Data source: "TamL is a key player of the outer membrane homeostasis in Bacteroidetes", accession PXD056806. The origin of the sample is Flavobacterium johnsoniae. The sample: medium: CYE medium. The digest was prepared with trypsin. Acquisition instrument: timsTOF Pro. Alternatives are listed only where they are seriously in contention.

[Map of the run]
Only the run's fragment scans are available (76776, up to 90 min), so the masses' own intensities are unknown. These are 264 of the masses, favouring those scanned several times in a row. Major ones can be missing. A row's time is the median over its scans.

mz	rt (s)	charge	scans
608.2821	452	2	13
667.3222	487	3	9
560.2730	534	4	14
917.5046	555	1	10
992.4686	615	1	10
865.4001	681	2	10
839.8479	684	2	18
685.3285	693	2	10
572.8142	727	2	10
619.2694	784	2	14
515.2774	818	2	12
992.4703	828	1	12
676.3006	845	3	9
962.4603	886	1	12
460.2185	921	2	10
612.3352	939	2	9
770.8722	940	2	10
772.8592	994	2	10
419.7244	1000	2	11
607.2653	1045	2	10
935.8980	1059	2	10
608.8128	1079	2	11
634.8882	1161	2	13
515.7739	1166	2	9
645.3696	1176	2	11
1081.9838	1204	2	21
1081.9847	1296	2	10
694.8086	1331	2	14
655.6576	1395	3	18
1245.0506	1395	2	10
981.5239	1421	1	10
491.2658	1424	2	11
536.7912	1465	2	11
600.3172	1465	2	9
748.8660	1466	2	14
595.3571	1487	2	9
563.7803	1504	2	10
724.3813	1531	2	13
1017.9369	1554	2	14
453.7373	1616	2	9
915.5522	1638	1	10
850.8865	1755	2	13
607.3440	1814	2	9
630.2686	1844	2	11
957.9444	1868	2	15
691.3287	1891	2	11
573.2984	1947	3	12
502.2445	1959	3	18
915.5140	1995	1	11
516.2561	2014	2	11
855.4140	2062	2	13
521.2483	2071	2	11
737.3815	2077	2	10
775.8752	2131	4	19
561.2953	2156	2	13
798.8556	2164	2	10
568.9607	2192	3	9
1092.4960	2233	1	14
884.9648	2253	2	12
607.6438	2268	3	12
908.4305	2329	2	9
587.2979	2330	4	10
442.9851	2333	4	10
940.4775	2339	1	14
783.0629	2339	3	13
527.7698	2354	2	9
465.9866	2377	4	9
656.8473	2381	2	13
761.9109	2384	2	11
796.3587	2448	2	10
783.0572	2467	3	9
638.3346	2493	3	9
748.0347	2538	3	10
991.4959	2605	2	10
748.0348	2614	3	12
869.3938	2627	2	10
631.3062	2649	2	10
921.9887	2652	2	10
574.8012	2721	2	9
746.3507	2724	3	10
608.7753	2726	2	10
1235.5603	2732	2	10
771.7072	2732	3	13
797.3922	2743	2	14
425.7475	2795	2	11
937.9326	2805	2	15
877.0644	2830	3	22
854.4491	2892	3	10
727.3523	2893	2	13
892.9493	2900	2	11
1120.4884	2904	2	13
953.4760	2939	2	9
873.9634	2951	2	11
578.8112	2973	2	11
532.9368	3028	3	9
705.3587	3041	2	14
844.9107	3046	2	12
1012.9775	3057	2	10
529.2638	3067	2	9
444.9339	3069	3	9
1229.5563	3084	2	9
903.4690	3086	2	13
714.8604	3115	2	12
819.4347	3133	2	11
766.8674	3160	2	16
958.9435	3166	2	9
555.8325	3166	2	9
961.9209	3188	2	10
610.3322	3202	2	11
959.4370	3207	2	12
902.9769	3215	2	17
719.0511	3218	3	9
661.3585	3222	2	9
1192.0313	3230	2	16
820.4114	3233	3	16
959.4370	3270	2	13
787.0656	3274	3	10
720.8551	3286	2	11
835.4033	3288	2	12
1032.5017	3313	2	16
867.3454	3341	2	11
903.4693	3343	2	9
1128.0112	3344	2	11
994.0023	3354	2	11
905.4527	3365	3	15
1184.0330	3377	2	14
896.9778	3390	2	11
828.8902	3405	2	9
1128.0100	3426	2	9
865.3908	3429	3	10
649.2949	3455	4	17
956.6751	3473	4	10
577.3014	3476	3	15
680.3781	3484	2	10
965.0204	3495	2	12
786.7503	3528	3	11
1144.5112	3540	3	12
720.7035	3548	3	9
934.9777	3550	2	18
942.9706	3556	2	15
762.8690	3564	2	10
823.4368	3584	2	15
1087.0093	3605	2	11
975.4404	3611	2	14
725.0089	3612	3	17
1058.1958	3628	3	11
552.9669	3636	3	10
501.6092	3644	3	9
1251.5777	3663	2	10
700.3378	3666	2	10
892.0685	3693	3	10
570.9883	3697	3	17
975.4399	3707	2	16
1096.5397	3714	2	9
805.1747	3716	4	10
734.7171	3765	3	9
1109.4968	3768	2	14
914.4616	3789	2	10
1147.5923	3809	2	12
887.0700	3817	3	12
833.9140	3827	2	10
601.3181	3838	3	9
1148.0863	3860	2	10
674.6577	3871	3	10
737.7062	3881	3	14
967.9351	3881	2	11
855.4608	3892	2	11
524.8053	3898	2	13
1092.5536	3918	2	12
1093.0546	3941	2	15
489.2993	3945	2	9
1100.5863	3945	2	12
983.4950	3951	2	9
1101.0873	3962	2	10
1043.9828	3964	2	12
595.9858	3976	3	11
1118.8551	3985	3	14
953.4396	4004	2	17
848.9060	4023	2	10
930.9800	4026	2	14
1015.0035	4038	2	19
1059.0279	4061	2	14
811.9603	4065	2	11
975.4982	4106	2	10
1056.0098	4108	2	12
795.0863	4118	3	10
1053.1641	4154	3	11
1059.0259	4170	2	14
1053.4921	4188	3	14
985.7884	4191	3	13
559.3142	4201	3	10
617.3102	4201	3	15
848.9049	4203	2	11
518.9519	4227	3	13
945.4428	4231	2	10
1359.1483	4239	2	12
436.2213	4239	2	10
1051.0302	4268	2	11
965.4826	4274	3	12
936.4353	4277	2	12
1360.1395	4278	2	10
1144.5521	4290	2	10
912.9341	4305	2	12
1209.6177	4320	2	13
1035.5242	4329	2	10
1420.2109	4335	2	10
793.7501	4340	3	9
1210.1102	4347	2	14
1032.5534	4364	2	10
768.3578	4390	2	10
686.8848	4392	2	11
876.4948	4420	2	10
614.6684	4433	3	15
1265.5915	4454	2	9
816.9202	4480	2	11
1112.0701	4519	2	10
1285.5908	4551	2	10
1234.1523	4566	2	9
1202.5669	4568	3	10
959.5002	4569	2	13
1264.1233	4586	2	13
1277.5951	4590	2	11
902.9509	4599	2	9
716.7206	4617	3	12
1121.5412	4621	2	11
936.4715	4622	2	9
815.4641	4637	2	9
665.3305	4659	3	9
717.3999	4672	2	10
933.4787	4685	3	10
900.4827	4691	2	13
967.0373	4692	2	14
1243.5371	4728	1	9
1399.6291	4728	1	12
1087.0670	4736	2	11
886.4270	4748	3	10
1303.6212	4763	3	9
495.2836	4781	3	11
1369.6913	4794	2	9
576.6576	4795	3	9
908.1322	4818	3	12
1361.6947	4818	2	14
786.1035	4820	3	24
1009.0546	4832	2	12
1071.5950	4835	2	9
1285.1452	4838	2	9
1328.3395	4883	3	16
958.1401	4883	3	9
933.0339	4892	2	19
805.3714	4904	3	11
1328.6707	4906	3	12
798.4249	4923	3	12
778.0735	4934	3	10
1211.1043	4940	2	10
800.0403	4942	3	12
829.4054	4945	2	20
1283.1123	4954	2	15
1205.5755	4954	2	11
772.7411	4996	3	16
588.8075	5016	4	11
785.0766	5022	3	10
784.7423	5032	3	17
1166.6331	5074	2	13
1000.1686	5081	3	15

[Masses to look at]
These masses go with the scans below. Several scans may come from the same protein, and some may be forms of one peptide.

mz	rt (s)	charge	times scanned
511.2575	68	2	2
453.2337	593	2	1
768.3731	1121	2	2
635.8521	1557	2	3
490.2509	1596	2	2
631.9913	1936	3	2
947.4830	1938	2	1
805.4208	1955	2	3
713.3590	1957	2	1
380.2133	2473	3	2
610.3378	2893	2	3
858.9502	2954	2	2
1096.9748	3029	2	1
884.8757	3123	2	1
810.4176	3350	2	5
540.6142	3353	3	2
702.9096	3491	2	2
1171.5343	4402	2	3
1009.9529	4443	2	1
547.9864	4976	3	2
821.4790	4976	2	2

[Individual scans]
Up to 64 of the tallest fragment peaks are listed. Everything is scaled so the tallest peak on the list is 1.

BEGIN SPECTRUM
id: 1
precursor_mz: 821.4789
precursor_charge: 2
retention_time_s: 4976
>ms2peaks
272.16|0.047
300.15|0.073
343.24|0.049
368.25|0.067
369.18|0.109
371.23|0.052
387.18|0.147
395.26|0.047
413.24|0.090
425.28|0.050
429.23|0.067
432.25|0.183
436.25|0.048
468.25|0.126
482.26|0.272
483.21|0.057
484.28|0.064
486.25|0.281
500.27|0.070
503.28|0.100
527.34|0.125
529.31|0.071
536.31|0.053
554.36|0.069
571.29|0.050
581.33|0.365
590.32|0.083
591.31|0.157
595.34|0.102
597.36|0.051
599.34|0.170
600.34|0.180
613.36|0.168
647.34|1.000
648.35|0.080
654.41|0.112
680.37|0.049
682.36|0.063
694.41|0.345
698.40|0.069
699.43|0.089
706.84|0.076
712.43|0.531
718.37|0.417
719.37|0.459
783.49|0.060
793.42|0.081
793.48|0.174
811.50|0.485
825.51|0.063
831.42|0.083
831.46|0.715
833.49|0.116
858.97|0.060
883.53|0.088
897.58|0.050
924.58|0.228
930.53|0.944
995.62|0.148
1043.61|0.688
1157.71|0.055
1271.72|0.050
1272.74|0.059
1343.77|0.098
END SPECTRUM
Matched peaks: {"432.25": "y4", "503.28": "y5 +A", "590.32": "y6 +S", "647.34": "y7 +G", "718.37": "y8 +A", "831.46": "y9 +L", "930.53": "y10 +V", "1043.61": "y11 +I", "1271.72": "y13 +DL", "371.23": "b4", "486.25": "b5 +D", "599.34": "b6 +L", "712.43": "b7 +I", "811.50": "b8 +V", "924.58": "b9 +L", "995.62": "b10 +A", "468.25": "b5-H2O", "581.33": "b6-H2O", "694.41": "b7-H2O", "793.48": "b8-H2O", "343.24": "a4", "272.16": "SLA internal", "300.15": "LAD internal", "387.18": "SLAD internal", "413.24": "LADL internal"}
Ranking:
* VSLADLIVLAGSAGVEK (near certain, 99%)

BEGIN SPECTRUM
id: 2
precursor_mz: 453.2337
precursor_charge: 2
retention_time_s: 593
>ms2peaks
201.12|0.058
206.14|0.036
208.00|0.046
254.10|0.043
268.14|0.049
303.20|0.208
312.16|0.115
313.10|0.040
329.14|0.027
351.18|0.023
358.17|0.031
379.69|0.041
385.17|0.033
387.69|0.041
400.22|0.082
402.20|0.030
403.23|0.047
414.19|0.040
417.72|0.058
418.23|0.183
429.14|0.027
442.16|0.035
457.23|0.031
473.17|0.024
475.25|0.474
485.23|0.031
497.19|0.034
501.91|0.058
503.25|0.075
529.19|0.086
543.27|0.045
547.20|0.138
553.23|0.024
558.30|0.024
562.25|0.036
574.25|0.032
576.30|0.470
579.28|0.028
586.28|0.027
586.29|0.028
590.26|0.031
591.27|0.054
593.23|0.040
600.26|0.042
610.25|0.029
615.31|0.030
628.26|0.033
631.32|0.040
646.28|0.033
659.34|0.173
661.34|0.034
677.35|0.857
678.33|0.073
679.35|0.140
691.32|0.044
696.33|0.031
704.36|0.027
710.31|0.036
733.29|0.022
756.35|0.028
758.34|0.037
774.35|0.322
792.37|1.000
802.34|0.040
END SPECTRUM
Matched peaks: {"303.20": "y3 +GVK", "418.23": "y4 +N[+0.9840]", "475.25": "y5 +G", "576.30": "y6 +T", "677.35": "y7 +T", "792.37": "y8 +D", "400.22": "y4-H2O", "558.30": "y6-H2O", "659.34": "y7-H2O", "774.35": "y8-H2O", "387.69": "y8-H2O^2+", "312.16": "b3-H2O"}
Ranking:
* IDTTGN[+0.9840]GVK (near certain, 99%)

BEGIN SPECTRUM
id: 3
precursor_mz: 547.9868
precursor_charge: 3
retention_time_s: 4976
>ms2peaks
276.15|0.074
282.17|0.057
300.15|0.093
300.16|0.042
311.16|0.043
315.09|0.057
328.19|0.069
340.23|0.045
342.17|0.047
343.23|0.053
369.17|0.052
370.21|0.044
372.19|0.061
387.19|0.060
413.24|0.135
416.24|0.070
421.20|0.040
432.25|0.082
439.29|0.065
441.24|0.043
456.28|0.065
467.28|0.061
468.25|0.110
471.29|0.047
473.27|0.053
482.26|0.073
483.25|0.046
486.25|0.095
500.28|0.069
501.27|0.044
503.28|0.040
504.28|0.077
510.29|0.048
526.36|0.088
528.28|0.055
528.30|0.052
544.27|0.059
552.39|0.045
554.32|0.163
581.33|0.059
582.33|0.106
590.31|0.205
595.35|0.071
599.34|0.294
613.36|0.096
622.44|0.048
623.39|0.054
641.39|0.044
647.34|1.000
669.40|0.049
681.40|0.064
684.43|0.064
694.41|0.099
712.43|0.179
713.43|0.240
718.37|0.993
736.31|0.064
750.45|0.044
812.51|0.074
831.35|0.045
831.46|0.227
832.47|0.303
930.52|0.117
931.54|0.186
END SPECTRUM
Same neutral mass as scan 1, at another charge and at about the same time. Recurring here: that scan's b7, y4, y5, y6, y7, y8, y9 and y10.
Matched peaks: {"276.15": "y2 +EK", "432.25": "y4 +GV", "503.28": "y5 +A", "590.31": "y6 +S", "647.34": "y7 +G", "718.37": "y8 +A", "831.46": "y9 +L", "416.24": "y9^2+", "930.52": "y10 +V", "486.25": "b5", "599.34": "b6 +L", "712.43": "b7 +I", "468.25": "b5-H2O", "581.33": "b6-H2O", "694.41": "b7-H2O", "684.43": "a7", "300.16": "LAD internal", "387.19": "SLAD internal", "413.24": "LADL internal"}
Ranking:
* VSLADLIVLAGSAGVEK (near certain, 99%)

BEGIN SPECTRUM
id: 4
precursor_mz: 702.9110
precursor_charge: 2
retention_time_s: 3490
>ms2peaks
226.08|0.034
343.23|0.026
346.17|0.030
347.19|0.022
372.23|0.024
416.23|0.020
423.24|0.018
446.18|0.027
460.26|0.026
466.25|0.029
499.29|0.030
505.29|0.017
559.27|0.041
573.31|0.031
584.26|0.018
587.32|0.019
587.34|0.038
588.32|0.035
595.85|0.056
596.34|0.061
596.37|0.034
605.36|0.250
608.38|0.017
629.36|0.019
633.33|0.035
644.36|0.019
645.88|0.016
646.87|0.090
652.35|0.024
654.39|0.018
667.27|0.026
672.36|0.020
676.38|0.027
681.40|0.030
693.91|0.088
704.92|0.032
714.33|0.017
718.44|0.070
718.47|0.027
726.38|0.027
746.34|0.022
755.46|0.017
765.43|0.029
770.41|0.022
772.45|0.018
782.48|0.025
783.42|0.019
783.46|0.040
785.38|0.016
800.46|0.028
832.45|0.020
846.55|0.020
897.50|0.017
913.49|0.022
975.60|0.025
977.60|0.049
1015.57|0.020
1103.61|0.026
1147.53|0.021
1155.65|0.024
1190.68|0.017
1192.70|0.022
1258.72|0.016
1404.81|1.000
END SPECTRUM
Matched peaks: {"605.36": "y5", "718.44": "y6 +L", "846.55": "y7 +K", "975.60": "y8 +E", "1190.68": "y10 +TN", "595.85": "y10^2+", "559.27": "b5", "800.46": "b7 +KL", "897.50": "b8 +P", "573.31": "b10^2+ +FT", "1258.72": "b11 +L", "343.23": "y3-H2O", "587.32": "y10-NH3^2+", "783.42": "b7-NH3", "693.91": "p-H2O^2+", "1404.81": "p", "346.17": "PFT internal"}
Ranking:
* LTTNEKLPFTLK (near certain, 99%)

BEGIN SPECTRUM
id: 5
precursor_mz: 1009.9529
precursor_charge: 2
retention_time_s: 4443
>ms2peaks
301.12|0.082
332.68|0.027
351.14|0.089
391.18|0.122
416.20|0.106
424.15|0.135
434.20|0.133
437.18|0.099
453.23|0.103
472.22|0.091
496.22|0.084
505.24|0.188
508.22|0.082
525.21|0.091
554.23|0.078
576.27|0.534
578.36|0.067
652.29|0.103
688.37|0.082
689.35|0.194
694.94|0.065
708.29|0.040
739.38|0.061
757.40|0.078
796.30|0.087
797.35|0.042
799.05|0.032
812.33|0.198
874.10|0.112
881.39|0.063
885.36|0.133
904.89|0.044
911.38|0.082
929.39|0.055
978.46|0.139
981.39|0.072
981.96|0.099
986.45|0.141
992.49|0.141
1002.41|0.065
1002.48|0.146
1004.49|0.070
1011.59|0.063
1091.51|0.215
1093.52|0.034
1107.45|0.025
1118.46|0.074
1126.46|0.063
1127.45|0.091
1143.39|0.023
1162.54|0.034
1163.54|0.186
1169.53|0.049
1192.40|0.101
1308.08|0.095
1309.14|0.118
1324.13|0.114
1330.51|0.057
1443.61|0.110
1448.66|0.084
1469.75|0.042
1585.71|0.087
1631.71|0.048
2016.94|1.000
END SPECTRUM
Matched peaks: {"505.24": "y4", "576.27": "y5 +A", "689.35": "y6 +I", "1004.49": "y8 +EW", "1091.51": "y9 +S", "1162.54": "y10 +A", "1585.71": "y13 +YME", "434.20": "b4", "1330.51": "b11", "1443.61": "b12 +I", "986.45": "y8-H2O", "416.20": "b4-H2O", "1126.46": "b10-H2O", "1127.45": "b10-NH3", "424.15": "YME internal"}
Ranking:
* ANFTYMEASEWIANDTR (very likely, 90%)

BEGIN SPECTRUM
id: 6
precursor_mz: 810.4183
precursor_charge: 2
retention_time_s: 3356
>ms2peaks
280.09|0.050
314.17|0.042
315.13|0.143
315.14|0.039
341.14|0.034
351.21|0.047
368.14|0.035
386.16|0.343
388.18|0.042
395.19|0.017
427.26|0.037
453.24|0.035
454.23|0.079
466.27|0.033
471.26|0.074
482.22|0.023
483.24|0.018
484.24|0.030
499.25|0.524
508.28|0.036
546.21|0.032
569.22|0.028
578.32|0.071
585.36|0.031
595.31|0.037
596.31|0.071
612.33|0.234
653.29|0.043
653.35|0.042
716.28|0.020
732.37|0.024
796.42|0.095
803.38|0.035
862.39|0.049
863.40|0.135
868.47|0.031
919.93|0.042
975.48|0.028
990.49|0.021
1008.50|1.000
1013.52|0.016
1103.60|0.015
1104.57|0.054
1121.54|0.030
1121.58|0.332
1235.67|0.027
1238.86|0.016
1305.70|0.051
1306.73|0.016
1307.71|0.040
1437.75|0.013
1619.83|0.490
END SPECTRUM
Matched peaks: {"578.32": "y5", "796.42": "y7 +AF", "1008.50": "y9 +PD", "1121.58": "y10 +I", "1305.70": "y12 +AI", "653.35": "y12^2+", "315.13": "b3 +NAE", "386.16": "b4 +A", "499.25": "b5 +I", "612.33": "b6 +I", "990.49": "y9-H2O", "1104.57": "y10-NH3", "482.22": "b5-NH3", "595.31": "b6-NH3", "471.26": "a5", "1619.83": "p", "314.17": "EAI internal", "546.21": "PDAFD internal"}
Ranking:
* NAEAIIPDAFDSTKK (very likely, 90%)

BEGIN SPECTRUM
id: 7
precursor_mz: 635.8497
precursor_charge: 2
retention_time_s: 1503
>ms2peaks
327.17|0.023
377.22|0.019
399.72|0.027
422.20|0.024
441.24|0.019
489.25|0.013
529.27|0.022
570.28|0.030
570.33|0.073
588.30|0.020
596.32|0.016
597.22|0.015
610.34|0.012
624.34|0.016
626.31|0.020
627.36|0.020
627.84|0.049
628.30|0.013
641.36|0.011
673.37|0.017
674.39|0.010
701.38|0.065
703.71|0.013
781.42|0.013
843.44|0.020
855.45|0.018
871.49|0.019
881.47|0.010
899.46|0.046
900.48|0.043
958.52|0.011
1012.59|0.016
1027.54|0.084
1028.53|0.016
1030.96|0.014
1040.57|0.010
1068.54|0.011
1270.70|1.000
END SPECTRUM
Matched peaks: {"570.33": "y5", "588.30": "b5", "701.38": "b6 +L", "399.72": "b7^2+ +P", "899.46": "b8 +T", "1027.54": "b9 +Q", "570.28": "b5-H2O", "881.47": "b8-H2O", "441.24": "b8-H2O^2+", "871.49": "a8", "1270.70": "p"}
Ranking:
* RQAMTLPTQPK (near certain, 99%)

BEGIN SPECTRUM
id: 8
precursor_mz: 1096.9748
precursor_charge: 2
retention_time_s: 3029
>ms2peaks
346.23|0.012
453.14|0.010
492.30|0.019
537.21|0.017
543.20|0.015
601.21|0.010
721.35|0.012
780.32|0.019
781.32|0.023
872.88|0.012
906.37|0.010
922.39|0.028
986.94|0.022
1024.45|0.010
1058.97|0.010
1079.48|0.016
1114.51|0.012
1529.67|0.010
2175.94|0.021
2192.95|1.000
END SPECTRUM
Matched peaks: {"492.30": "y4", "986.94": "y18^2+", "780.32": "b7", "922.39": "b9 +AA", "2192.95": "p"}
Ranking:
* YGQTSQDAAGTNDYNDFGIR (very likely, 90%)

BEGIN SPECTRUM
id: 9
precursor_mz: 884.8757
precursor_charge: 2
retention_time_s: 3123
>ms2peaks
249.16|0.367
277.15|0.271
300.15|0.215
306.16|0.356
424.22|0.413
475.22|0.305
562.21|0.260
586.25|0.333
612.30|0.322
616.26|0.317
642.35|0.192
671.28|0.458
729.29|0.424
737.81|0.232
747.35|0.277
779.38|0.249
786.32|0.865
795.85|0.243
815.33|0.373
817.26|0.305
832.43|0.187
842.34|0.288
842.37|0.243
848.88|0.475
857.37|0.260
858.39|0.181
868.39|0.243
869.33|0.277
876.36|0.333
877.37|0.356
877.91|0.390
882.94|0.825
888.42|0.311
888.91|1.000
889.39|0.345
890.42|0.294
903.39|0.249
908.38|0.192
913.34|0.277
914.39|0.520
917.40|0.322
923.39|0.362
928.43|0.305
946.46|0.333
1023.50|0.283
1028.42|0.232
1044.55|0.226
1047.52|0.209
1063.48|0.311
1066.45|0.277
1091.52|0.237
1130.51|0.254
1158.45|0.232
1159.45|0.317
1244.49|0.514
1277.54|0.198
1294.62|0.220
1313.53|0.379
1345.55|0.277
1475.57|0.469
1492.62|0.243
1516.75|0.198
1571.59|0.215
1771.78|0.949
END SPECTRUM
Matched peaks: {"306.16": "y2 +MR", "671.28": "y5 +SYD", "842.34": "y7 +GN", "1028.42": "y9 +DA", "1244.49": "y11 +SE", "1345.55": "y12 +T", "1492.62": "y13 +F", "277.15": "b2 +IY", "424.22": "b3 +F", "612.30": "b5 +TS", "1475.57": "y13-NH3", "737.81": "y13-H2O^2+", "249.16": "a2", "876.36": "p-NH3^2+"}
Ranking:
* IYFTSEDAGNSYDMR (near certain, 99%)

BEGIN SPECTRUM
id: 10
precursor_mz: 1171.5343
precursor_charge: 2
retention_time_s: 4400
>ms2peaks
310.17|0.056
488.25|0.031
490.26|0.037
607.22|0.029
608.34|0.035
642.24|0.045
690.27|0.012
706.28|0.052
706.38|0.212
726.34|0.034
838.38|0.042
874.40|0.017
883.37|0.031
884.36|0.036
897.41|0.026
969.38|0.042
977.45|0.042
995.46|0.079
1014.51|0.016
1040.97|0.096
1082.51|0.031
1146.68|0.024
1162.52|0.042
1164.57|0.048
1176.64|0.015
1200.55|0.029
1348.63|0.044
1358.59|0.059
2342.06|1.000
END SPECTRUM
Matched peaks: {"706.38": "y6", "1200.55": "y10", "995.46": "b9", "1358.59": "b12 +FTD", "2342.06": "p"}
Ranking:
* YVMDSQGTIFTDYDGPIEYK (very likely, 90%)

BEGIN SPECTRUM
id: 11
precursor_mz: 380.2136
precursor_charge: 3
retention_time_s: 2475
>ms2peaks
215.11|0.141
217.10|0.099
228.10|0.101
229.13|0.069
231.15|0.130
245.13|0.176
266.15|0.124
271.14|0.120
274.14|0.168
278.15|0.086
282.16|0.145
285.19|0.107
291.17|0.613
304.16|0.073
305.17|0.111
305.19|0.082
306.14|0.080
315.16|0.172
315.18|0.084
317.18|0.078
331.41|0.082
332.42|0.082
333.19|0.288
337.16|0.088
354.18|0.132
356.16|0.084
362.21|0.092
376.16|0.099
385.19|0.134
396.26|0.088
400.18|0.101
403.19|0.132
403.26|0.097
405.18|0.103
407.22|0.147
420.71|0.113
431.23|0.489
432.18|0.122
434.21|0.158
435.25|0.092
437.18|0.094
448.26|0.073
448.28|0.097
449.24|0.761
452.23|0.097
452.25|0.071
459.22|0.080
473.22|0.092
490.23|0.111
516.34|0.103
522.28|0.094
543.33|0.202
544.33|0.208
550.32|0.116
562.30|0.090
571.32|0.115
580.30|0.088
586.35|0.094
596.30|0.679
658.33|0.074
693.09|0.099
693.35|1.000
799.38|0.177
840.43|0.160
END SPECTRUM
Matched peaks: {"291.17": "y3 +SGK", "362.21": "y4 +A", "449.24": "y5 +S", "596.30": "y6 +F", "693.35": "y7 +P", "840.43": "y8 +F", "420.71": "y8^2+", "543.33": "b5", "274.14": "y3-NH3", "431.23": "y5-H2O", "245.13": "FP internal", "333.19": "GKF internal", "490.23": "PFSAS internal"}
Ranking:
* IGKFPFSASGK (near certain, 99%)

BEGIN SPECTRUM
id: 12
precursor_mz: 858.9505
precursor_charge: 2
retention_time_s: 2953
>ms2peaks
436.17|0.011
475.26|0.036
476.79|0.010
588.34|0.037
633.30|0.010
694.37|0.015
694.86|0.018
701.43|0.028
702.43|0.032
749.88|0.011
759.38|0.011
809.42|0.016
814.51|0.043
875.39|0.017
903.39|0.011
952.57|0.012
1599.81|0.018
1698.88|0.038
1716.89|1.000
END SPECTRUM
Matched peaks: {"475.26": "y5", "588.34": "y6 +I", "701.43": "y7 +I", "814.51": "y8 +I", "694.37": "y13^2+", "809.42": "y15^2+ +TE", "903.39": "b8", "749.88": "y14-H2O^2+", "1599.81": "y15-H2O", "633.30": "b6-H2O", "875.39": "a8", "1716.89": "p", "694.86": "y13^2+ isotope"}
Ranking:
* VTEYSADHIIIATGAR (very likely, 90%)

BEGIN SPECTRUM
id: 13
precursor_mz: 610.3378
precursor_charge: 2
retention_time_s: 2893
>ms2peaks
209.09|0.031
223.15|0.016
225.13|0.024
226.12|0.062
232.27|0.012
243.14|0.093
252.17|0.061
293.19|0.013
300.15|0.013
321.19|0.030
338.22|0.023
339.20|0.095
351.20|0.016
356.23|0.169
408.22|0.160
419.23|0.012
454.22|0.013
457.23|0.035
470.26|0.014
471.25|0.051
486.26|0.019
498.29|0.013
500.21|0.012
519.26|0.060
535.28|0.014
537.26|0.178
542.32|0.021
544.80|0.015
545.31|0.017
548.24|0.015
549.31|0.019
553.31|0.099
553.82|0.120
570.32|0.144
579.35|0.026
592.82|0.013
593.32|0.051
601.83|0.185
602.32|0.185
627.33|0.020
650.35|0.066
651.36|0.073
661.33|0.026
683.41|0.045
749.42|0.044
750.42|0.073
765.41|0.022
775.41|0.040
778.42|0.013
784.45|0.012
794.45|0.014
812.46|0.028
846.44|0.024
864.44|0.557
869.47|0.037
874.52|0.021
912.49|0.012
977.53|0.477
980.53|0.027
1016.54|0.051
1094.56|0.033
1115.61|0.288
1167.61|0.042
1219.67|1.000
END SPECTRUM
Matched peaks: {"351.20": "y3 +FGK", "408.22": "y4 +G", "537.26": "y5 +E", "650.35": "y6 +I", "749.42": "y7 +V", "864.44": "y8 +D", "977.53": "y9 +I", "553.31": "y10^2+ +K", "243.14": "b2 +NK", "356.23": "b3 +I", "471.25": "b4 +D", "570.32": "b5 +V", "683.41": "b6 +I", "812.46": "b7 +E", "869.47": "b8 +G", "1016.54": "b9 +F", "519.26": "y5-H2O", "846.44": "y8-H2O", "544.80": "y10-NH3^2+", "225.13": "b2-H2O", "226.12": "b2-NH3", "338.22": "b3-H2O", "339.20": "b3-NH3", "454.22": "b4-NH3", "794.45": "b7-H2O", "784.45": "a7", "601.83": "p-NH3^2+", "1219.67": "p", "457.23": "DVIE internal", "553.82": "y10^2+ isotope", "602.32": "p-NH3^2+ isotope"}
Ranking:
* NKIDVIEGFGK (near certain, 99%)

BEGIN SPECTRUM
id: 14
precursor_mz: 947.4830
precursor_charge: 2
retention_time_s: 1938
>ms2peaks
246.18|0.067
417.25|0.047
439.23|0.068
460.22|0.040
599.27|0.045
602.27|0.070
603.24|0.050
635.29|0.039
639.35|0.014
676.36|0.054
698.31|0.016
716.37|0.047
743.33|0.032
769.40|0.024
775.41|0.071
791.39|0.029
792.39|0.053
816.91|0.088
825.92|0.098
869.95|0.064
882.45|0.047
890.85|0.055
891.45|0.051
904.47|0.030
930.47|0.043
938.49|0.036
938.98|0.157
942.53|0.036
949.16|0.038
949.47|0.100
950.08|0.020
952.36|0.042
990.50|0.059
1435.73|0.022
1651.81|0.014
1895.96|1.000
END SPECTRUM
Matched peaks: {"246.18": "y2 +VK", "417.25": "y4 +NG", "676.36": "y7 +TTG", "791.39": "y8 +D", "904.47": "y9 +I", "460.22": "b4", "990.50": "b9", "816.91": "y16-NH3^2+", "938.49": "p-H2O^2+", "938.98": "p-NH3^2+"}
Ranking:
* IMTNSSVEKIDTTGNGVK (very likely, 90%)

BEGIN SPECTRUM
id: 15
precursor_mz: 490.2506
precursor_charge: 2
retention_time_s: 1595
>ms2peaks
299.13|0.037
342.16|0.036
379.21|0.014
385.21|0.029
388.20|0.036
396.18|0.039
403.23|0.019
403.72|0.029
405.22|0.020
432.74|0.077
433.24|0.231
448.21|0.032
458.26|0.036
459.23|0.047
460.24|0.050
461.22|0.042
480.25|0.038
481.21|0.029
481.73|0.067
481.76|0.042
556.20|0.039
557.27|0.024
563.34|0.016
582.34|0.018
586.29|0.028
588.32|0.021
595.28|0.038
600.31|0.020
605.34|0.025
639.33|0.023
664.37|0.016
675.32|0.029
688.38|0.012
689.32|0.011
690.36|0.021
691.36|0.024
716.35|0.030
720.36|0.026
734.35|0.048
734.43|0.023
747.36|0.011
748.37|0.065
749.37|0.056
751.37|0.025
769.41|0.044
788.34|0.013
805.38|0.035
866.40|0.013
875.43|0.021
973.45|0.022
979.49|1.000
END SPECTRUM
Matched peaks: {"379.21": "y3 +FGR", "480.25": "y4 +T", "595.28": "y5 +D", "751.37": "y6 +R", "432.74": "y7^2+ +I", "385.21": "b3 +DIR", "748.37": "b6 +DTF", "805.38": "b7 +G", "734.35": "y6-NH3", "720.36": "a6", "481.73": "p-NH3^2+", "979.49": "p"}
Ranking:
* DIRDTFGR (near certain, 99%)

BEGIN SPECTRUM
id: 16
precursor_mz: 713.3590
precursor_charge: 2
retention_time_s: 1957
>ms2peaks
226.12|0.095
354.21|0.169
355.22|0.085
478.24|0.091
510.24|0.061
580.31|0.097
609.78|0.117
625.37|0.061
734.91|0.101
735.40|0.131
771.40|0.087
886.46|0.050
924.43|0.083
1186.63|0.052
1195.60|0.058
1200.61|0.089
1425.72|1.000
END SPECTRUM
Matched peaks: {"771.40": "y7", "1200.61": "y10 +KDW", "226.12": "b2 +PQ", "354.21": "b3 +K", "1425.72": "p"}
Ranking:
* PQKDWEVNNPAK (likely, 65%)

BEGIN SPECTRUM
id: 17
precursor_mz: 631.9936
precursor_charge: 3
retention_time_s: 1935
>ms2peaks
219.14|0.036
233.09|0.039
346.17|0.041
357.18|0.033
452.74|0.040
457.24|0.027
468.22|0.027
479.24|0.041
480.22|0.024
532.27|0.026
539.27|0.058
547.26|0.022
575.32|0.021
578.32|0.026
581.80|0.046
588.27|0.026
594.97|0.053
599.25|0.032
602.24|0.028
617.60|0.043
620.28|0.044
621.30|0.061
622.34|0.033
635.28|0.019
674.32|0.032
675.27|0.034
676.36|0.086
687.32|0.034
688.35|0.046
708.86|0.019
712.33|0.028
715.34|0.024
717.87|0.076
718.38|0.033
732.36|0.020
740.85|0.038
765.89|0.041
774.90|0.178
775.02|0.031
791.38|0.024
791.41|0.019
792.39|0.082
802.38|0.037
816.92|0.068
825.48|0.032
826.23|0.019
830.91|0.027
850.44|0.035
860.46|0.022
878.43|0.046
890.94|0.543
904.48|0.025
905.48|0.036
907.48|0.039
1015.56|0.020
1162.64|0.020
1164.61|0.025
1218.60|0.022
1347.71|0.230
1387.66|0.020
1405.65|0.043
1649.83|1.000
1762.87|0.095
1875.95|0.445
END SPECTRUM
The same neutral mass as scan 14, in a different charge state and at about the same time. Recurring here: that scan's y7, y8 and y9.
Matched peaks: {"575.32": "y6", "676.36": "y7 +T", "791.38": "y8 +D", "904.48": "y9 +I", "452.74": "y9^2+", "1347.71": "y13", "717.87": "y14^2+ +S", "774.90": "y15^2+ +N", "1649.83": "y16 +T", "890.94": "y17^2+ +M", "547.26": "b5", "1218.60": "b11", "457.24": "y5-NH3", "622.34": "y12-NH3^2+", "708.86": "y14-H2O^2+", "765.89": "y15-H2O^2+", "816.92": "y16-NH3^2+", "1762.87": "y17-H2O", "715.34": "b7-H2O"}
Ranking:
* IMTNSSVEKIDTTGNGVK (near certain, 99%)

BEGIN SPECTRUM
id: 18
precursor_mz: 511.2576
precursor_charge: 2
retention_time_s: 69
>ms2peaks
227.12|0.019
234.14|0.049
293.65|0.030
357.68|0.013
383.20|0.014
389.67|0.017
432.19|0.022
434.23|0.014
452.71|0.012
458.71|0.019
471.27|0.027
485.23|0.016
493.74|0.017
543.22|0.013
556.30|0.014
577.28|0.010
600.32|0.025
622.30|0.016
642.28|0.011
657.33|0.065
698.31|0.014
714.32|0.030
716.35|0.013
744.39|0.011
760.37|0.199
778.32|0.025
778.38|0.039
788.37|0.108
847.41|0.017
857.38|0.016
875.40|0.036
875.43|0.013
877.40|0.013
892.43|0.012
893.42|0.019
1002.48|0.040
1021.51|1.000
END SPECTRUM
Matched peaks: {"234.14": "y2 +SK", "622.30": "y6", "778.38": "y8 +GV", "471.27": "b5", "600.32": "b6 +E", "657.33": "b7 +G", "788.37": "b8 +M", "875.40": "b9 +S", "760.37": "y8-H2O", "227.12": "b2-NH3", "383.20": "b4-NH3", "857.38": "b9-H2O", "1021.51": "p"}
Ranking:
* SRGVAEGMSK (near certain, 99%)

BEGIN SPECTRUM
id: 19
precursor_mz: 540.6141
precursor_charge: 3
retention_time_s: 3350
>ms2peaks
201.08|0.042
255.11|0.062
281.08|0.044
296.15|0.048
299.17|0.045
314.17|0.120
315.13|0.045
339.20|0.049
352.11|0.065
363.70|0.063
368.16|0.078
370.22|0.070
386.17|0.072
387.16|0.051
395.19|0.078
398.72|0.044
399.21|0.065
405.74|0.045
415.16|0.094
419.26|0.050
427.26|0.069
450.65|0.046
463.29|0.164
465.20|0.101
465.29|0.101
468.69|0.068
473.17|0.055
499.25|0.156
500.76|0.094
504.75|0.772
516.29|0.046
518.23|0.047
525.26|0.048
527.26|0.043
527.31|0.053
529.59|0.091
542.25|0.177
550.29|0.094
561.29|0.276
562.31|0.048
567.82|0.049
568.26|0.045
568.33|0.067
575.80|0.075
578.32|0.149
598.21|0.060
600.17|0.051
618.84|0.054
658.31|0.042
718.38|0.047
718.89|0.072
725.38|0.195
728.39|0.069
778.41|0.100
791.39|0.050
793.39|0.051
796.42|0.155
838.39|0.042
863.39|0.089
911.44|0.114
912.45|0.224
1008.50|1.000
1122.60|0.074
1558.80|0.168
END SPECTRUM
Same neutral mass as scan 6, in a different charge state and at about the same time. Shared peaks include that scan's b3, b4, b5, y5, y7 and y9.
Matched peaks: {"463.29": "y4", "578.32": "y5 +D", "725.38": "y6 +F", "796.42": "y7 +A", "398.72": "y7^2+", "911.44": "y8 +D", "1008.50": "y9 +P", "504.75": "y9^2+", "561.29": "y10^2+ +I", "315.13": "b3 +NAE", "386.17": "b4 +A", "499.25": "b5 +I", "778.41": "y7-H2O", "368.16": "b4-H2O", "427.26": "EAII internal"}
Ranking:
* NAEAIIPDAFDSTKK (near certain, 99%)

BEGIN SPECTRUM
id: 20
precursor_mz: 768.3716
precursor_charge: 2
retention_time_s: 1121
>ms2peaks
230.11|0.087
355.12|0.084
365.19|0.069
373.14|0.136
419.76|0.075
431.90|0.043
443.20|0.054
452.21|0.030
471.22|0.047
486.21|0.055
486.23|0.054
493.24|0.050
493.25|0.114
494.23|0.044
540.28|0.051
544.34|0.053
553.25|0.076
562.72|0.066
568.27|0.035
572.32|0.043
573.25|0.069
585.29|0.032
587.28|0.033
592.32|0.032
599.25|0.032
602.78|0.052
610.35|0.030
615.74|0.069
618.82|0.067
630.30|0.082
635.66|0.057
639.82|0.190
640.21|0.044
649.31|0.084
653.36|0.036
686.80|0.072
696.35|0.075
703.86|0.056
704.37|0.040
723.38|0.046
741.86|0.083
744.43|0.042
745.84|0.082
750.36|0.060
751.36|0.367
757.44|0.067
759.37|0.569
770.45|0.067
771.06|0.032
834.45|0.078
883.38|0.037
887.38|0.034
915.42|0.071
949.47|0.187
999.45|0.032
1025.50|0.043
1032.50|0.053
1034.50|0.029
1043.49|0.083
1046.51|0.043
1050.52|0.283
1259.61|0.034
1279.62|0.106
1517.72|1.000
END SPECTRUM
Matched peaks: {"365.19": "y3 +SMK", "493.25": "y4 +Q", "592.32": "y5 +V", "834.45": "y7 +NK", "949.47": "y8 +D", "1050.52": "y9 +T", "639.82": "y11^2+ +DL", "703.86": "y12^2+ +Q", "373.14": "b3 +EQD", "486.21": "b4 +L", "587.28": "b5 +T", "1043.49": "b9", "1032.50": "y9-H2O", "355.12": "b3-H2O", "1025.50": "b9-H2O", "686.80": "b12-NH3^2+", "230.11": "a2", "759.37": "p-H2O^2+"}
Ranking:
* EQDLTDNKVQSMK (near certain, 99%)

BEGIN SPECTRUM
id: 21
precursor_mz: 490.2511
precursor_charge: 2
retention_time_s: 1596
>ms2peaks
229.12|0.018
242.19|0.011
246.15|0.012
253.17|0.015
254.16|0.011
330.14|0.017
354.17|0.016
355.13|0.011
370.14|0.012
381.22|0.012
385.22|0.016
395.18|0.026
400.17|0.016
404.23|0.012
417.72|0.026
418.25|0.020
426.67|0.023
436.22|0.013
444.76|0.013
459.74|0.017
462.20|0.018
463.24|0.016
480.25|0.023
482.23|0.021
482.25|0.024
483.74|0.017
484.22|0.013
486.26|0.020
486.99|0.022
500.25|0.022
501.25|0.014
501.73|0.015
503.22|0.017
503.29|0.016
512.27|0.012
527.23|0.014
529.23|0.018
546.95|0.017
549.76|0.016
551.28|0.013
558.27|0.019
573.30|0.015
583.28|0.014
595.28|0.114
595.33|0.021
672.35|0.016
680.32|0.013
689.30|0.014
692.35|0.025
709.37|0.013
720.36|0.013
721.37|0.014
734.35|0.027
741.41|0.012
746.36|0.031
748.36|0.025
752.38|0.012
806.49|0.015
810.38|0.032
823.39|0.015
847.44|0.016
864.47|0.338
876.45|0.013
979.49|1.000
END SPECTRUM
Same precursor as scan 15 and at about the same time. The peaks in common include scan 15's b3, b6, y4 and y5.
Matched peaks: {"480.25": "y4", "595.28": "y5 +D", "864.47": "y7 +IR", "229.12": "b2 +DI", "385.22": "b3 +R", "500.25": "b4 +D", "748.36": "b6 +TF", "734.35": "y6-NH3", "847.44": "y7-NH3", "482.23": "b4-H2O", "583.28": "b5-H2O", "979.49": "p"}
Ranking:
* DIRDTFGR (near certain, 99%)

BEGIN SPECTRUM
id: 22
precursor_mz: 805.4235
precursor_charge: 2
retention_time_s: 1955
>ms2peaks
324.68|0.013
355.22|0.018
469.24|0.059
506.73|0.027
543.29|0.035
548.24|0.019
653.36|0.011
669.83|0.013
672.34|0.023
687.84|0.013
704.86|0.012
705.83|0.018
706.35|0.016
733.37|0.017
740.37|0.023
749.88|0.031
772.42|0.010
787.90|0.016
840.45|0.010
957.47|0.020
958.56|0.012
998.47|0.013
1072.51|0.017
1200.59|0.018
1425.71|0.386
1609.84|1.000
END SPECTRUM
Matched peaks: {"543.29": "y5", "957.47": "y8 +WEV", "1072.51": "y9 +D", "1200.59": "y10 +K", "1425.71": "y12 +PQ", "653.36": "b6", "740.37": "y13-NH3^2+", "687.84": "b12-H2O^2+", "469.24": "PQKD internal"}
Ranking:
* LAPQKDWEVNNPAK (very likely, 90%)

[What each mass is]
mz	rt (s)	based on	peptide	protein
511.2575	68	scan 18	SRGVAEGMSK	Dihydrolipoyl dehydrogenase (A0A1M5IQ39)
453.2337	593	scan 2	IDTTGN[+0.9840]GVK	Dihydrolipoyl dehydrogenase (A0A1M5IQ39)
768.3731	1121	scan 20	EQDLTDNKVQSMK	TonB-dependent receptor (A5FLQ6)
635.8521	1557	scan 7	RQAMTLPTQPK	Dihydrolipoyl dehydrogenase (A0A1M5IQ39)
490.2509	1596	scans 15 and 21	DIRDTFGR	katG
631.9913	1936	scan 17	IMTNSSVEKIDTTGNGVK	Dihydrolipoyl dehydrogenase (A0A1M5IQ39)
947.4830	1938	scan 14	IMTNSSVEKIDTTGNGVK	Dihydrolipoyl dehydrogenase (A0A1M5IQ39)
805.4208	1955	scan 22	LAPQKDWEVNNPAK	katG
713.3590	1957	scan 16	PQKDWEVNNPAK (uncertain)	katG, if the peptide is right
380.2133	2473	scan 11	IGKFPFSASGK	Dihydrolipoyl dehydrogenase (A0A1M5IQ39)
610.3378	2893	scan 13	NKIDVIEGFGK	Dihydrolipoyl dehydrogenase (A0A1M5IQ39)
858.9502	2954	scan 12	VTEYSADHIIIATGAR	Dihydrolipoyl dehydrogenase (A0A1M5IQ39)
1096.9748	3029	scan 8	YGQTSQDAAGTNDYNDFGIR	TonB-dependent receptor (A5FLQ6)
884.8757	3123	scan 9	IYFTSEDAGNSYDMR	TonB-dependent receptor (A5FLQ6)
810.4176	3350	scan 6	NAEAIIPDAFDSTKK	katG
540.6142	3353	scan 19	NAEAIIPDAFDSTKK	katG
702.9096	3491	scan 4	LTTNEKLPFTLK	TonB-dependent receptor (A5FLQ6)
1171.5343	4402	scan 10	YVMDSQGTIFTDYDGPIEYK	TonB-dependent receptor (A5FLQ6)
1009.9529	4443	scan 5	ANFTYMEASEWIANDTR	TonB-dependent receptor (A5FLQ6)
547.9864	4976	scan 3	VSLADLIVLAGSAGVEK	katG
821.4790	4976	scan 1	VSLADLIVLAGSAGVEK	katG

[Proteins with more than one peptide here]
- Scans 1, 3, 6, 15, 19, 21 and 22: 4 peptides of Catalase-peroxidase (katG, A5FD11). These scans cover residues 265-272, 375-389, 516-529 and 554-570 of its 757 residues. Scan 16 may belong here too.
- Scans 2, 7, 11, 12, 13, 14, 17 and 18: 7 peptides of Dihydrolipoyl dehydrogenase (SAMN05444388_102205, A0A1M5IQ39). These scans cover residues 85-94, 103-113, 129-144, 162-172, 229-246 and 372-382 of its 462 residues.
- Scans 4, 5, 8, 9, 10 and 20: 6 peptides of TonB-dependent receptor (Fjoh_0821, A5FLQ6). These scans cover residues 57-68, 242-261, 274-290, 332-344, 402-416 and 542-561 of its 929 residues.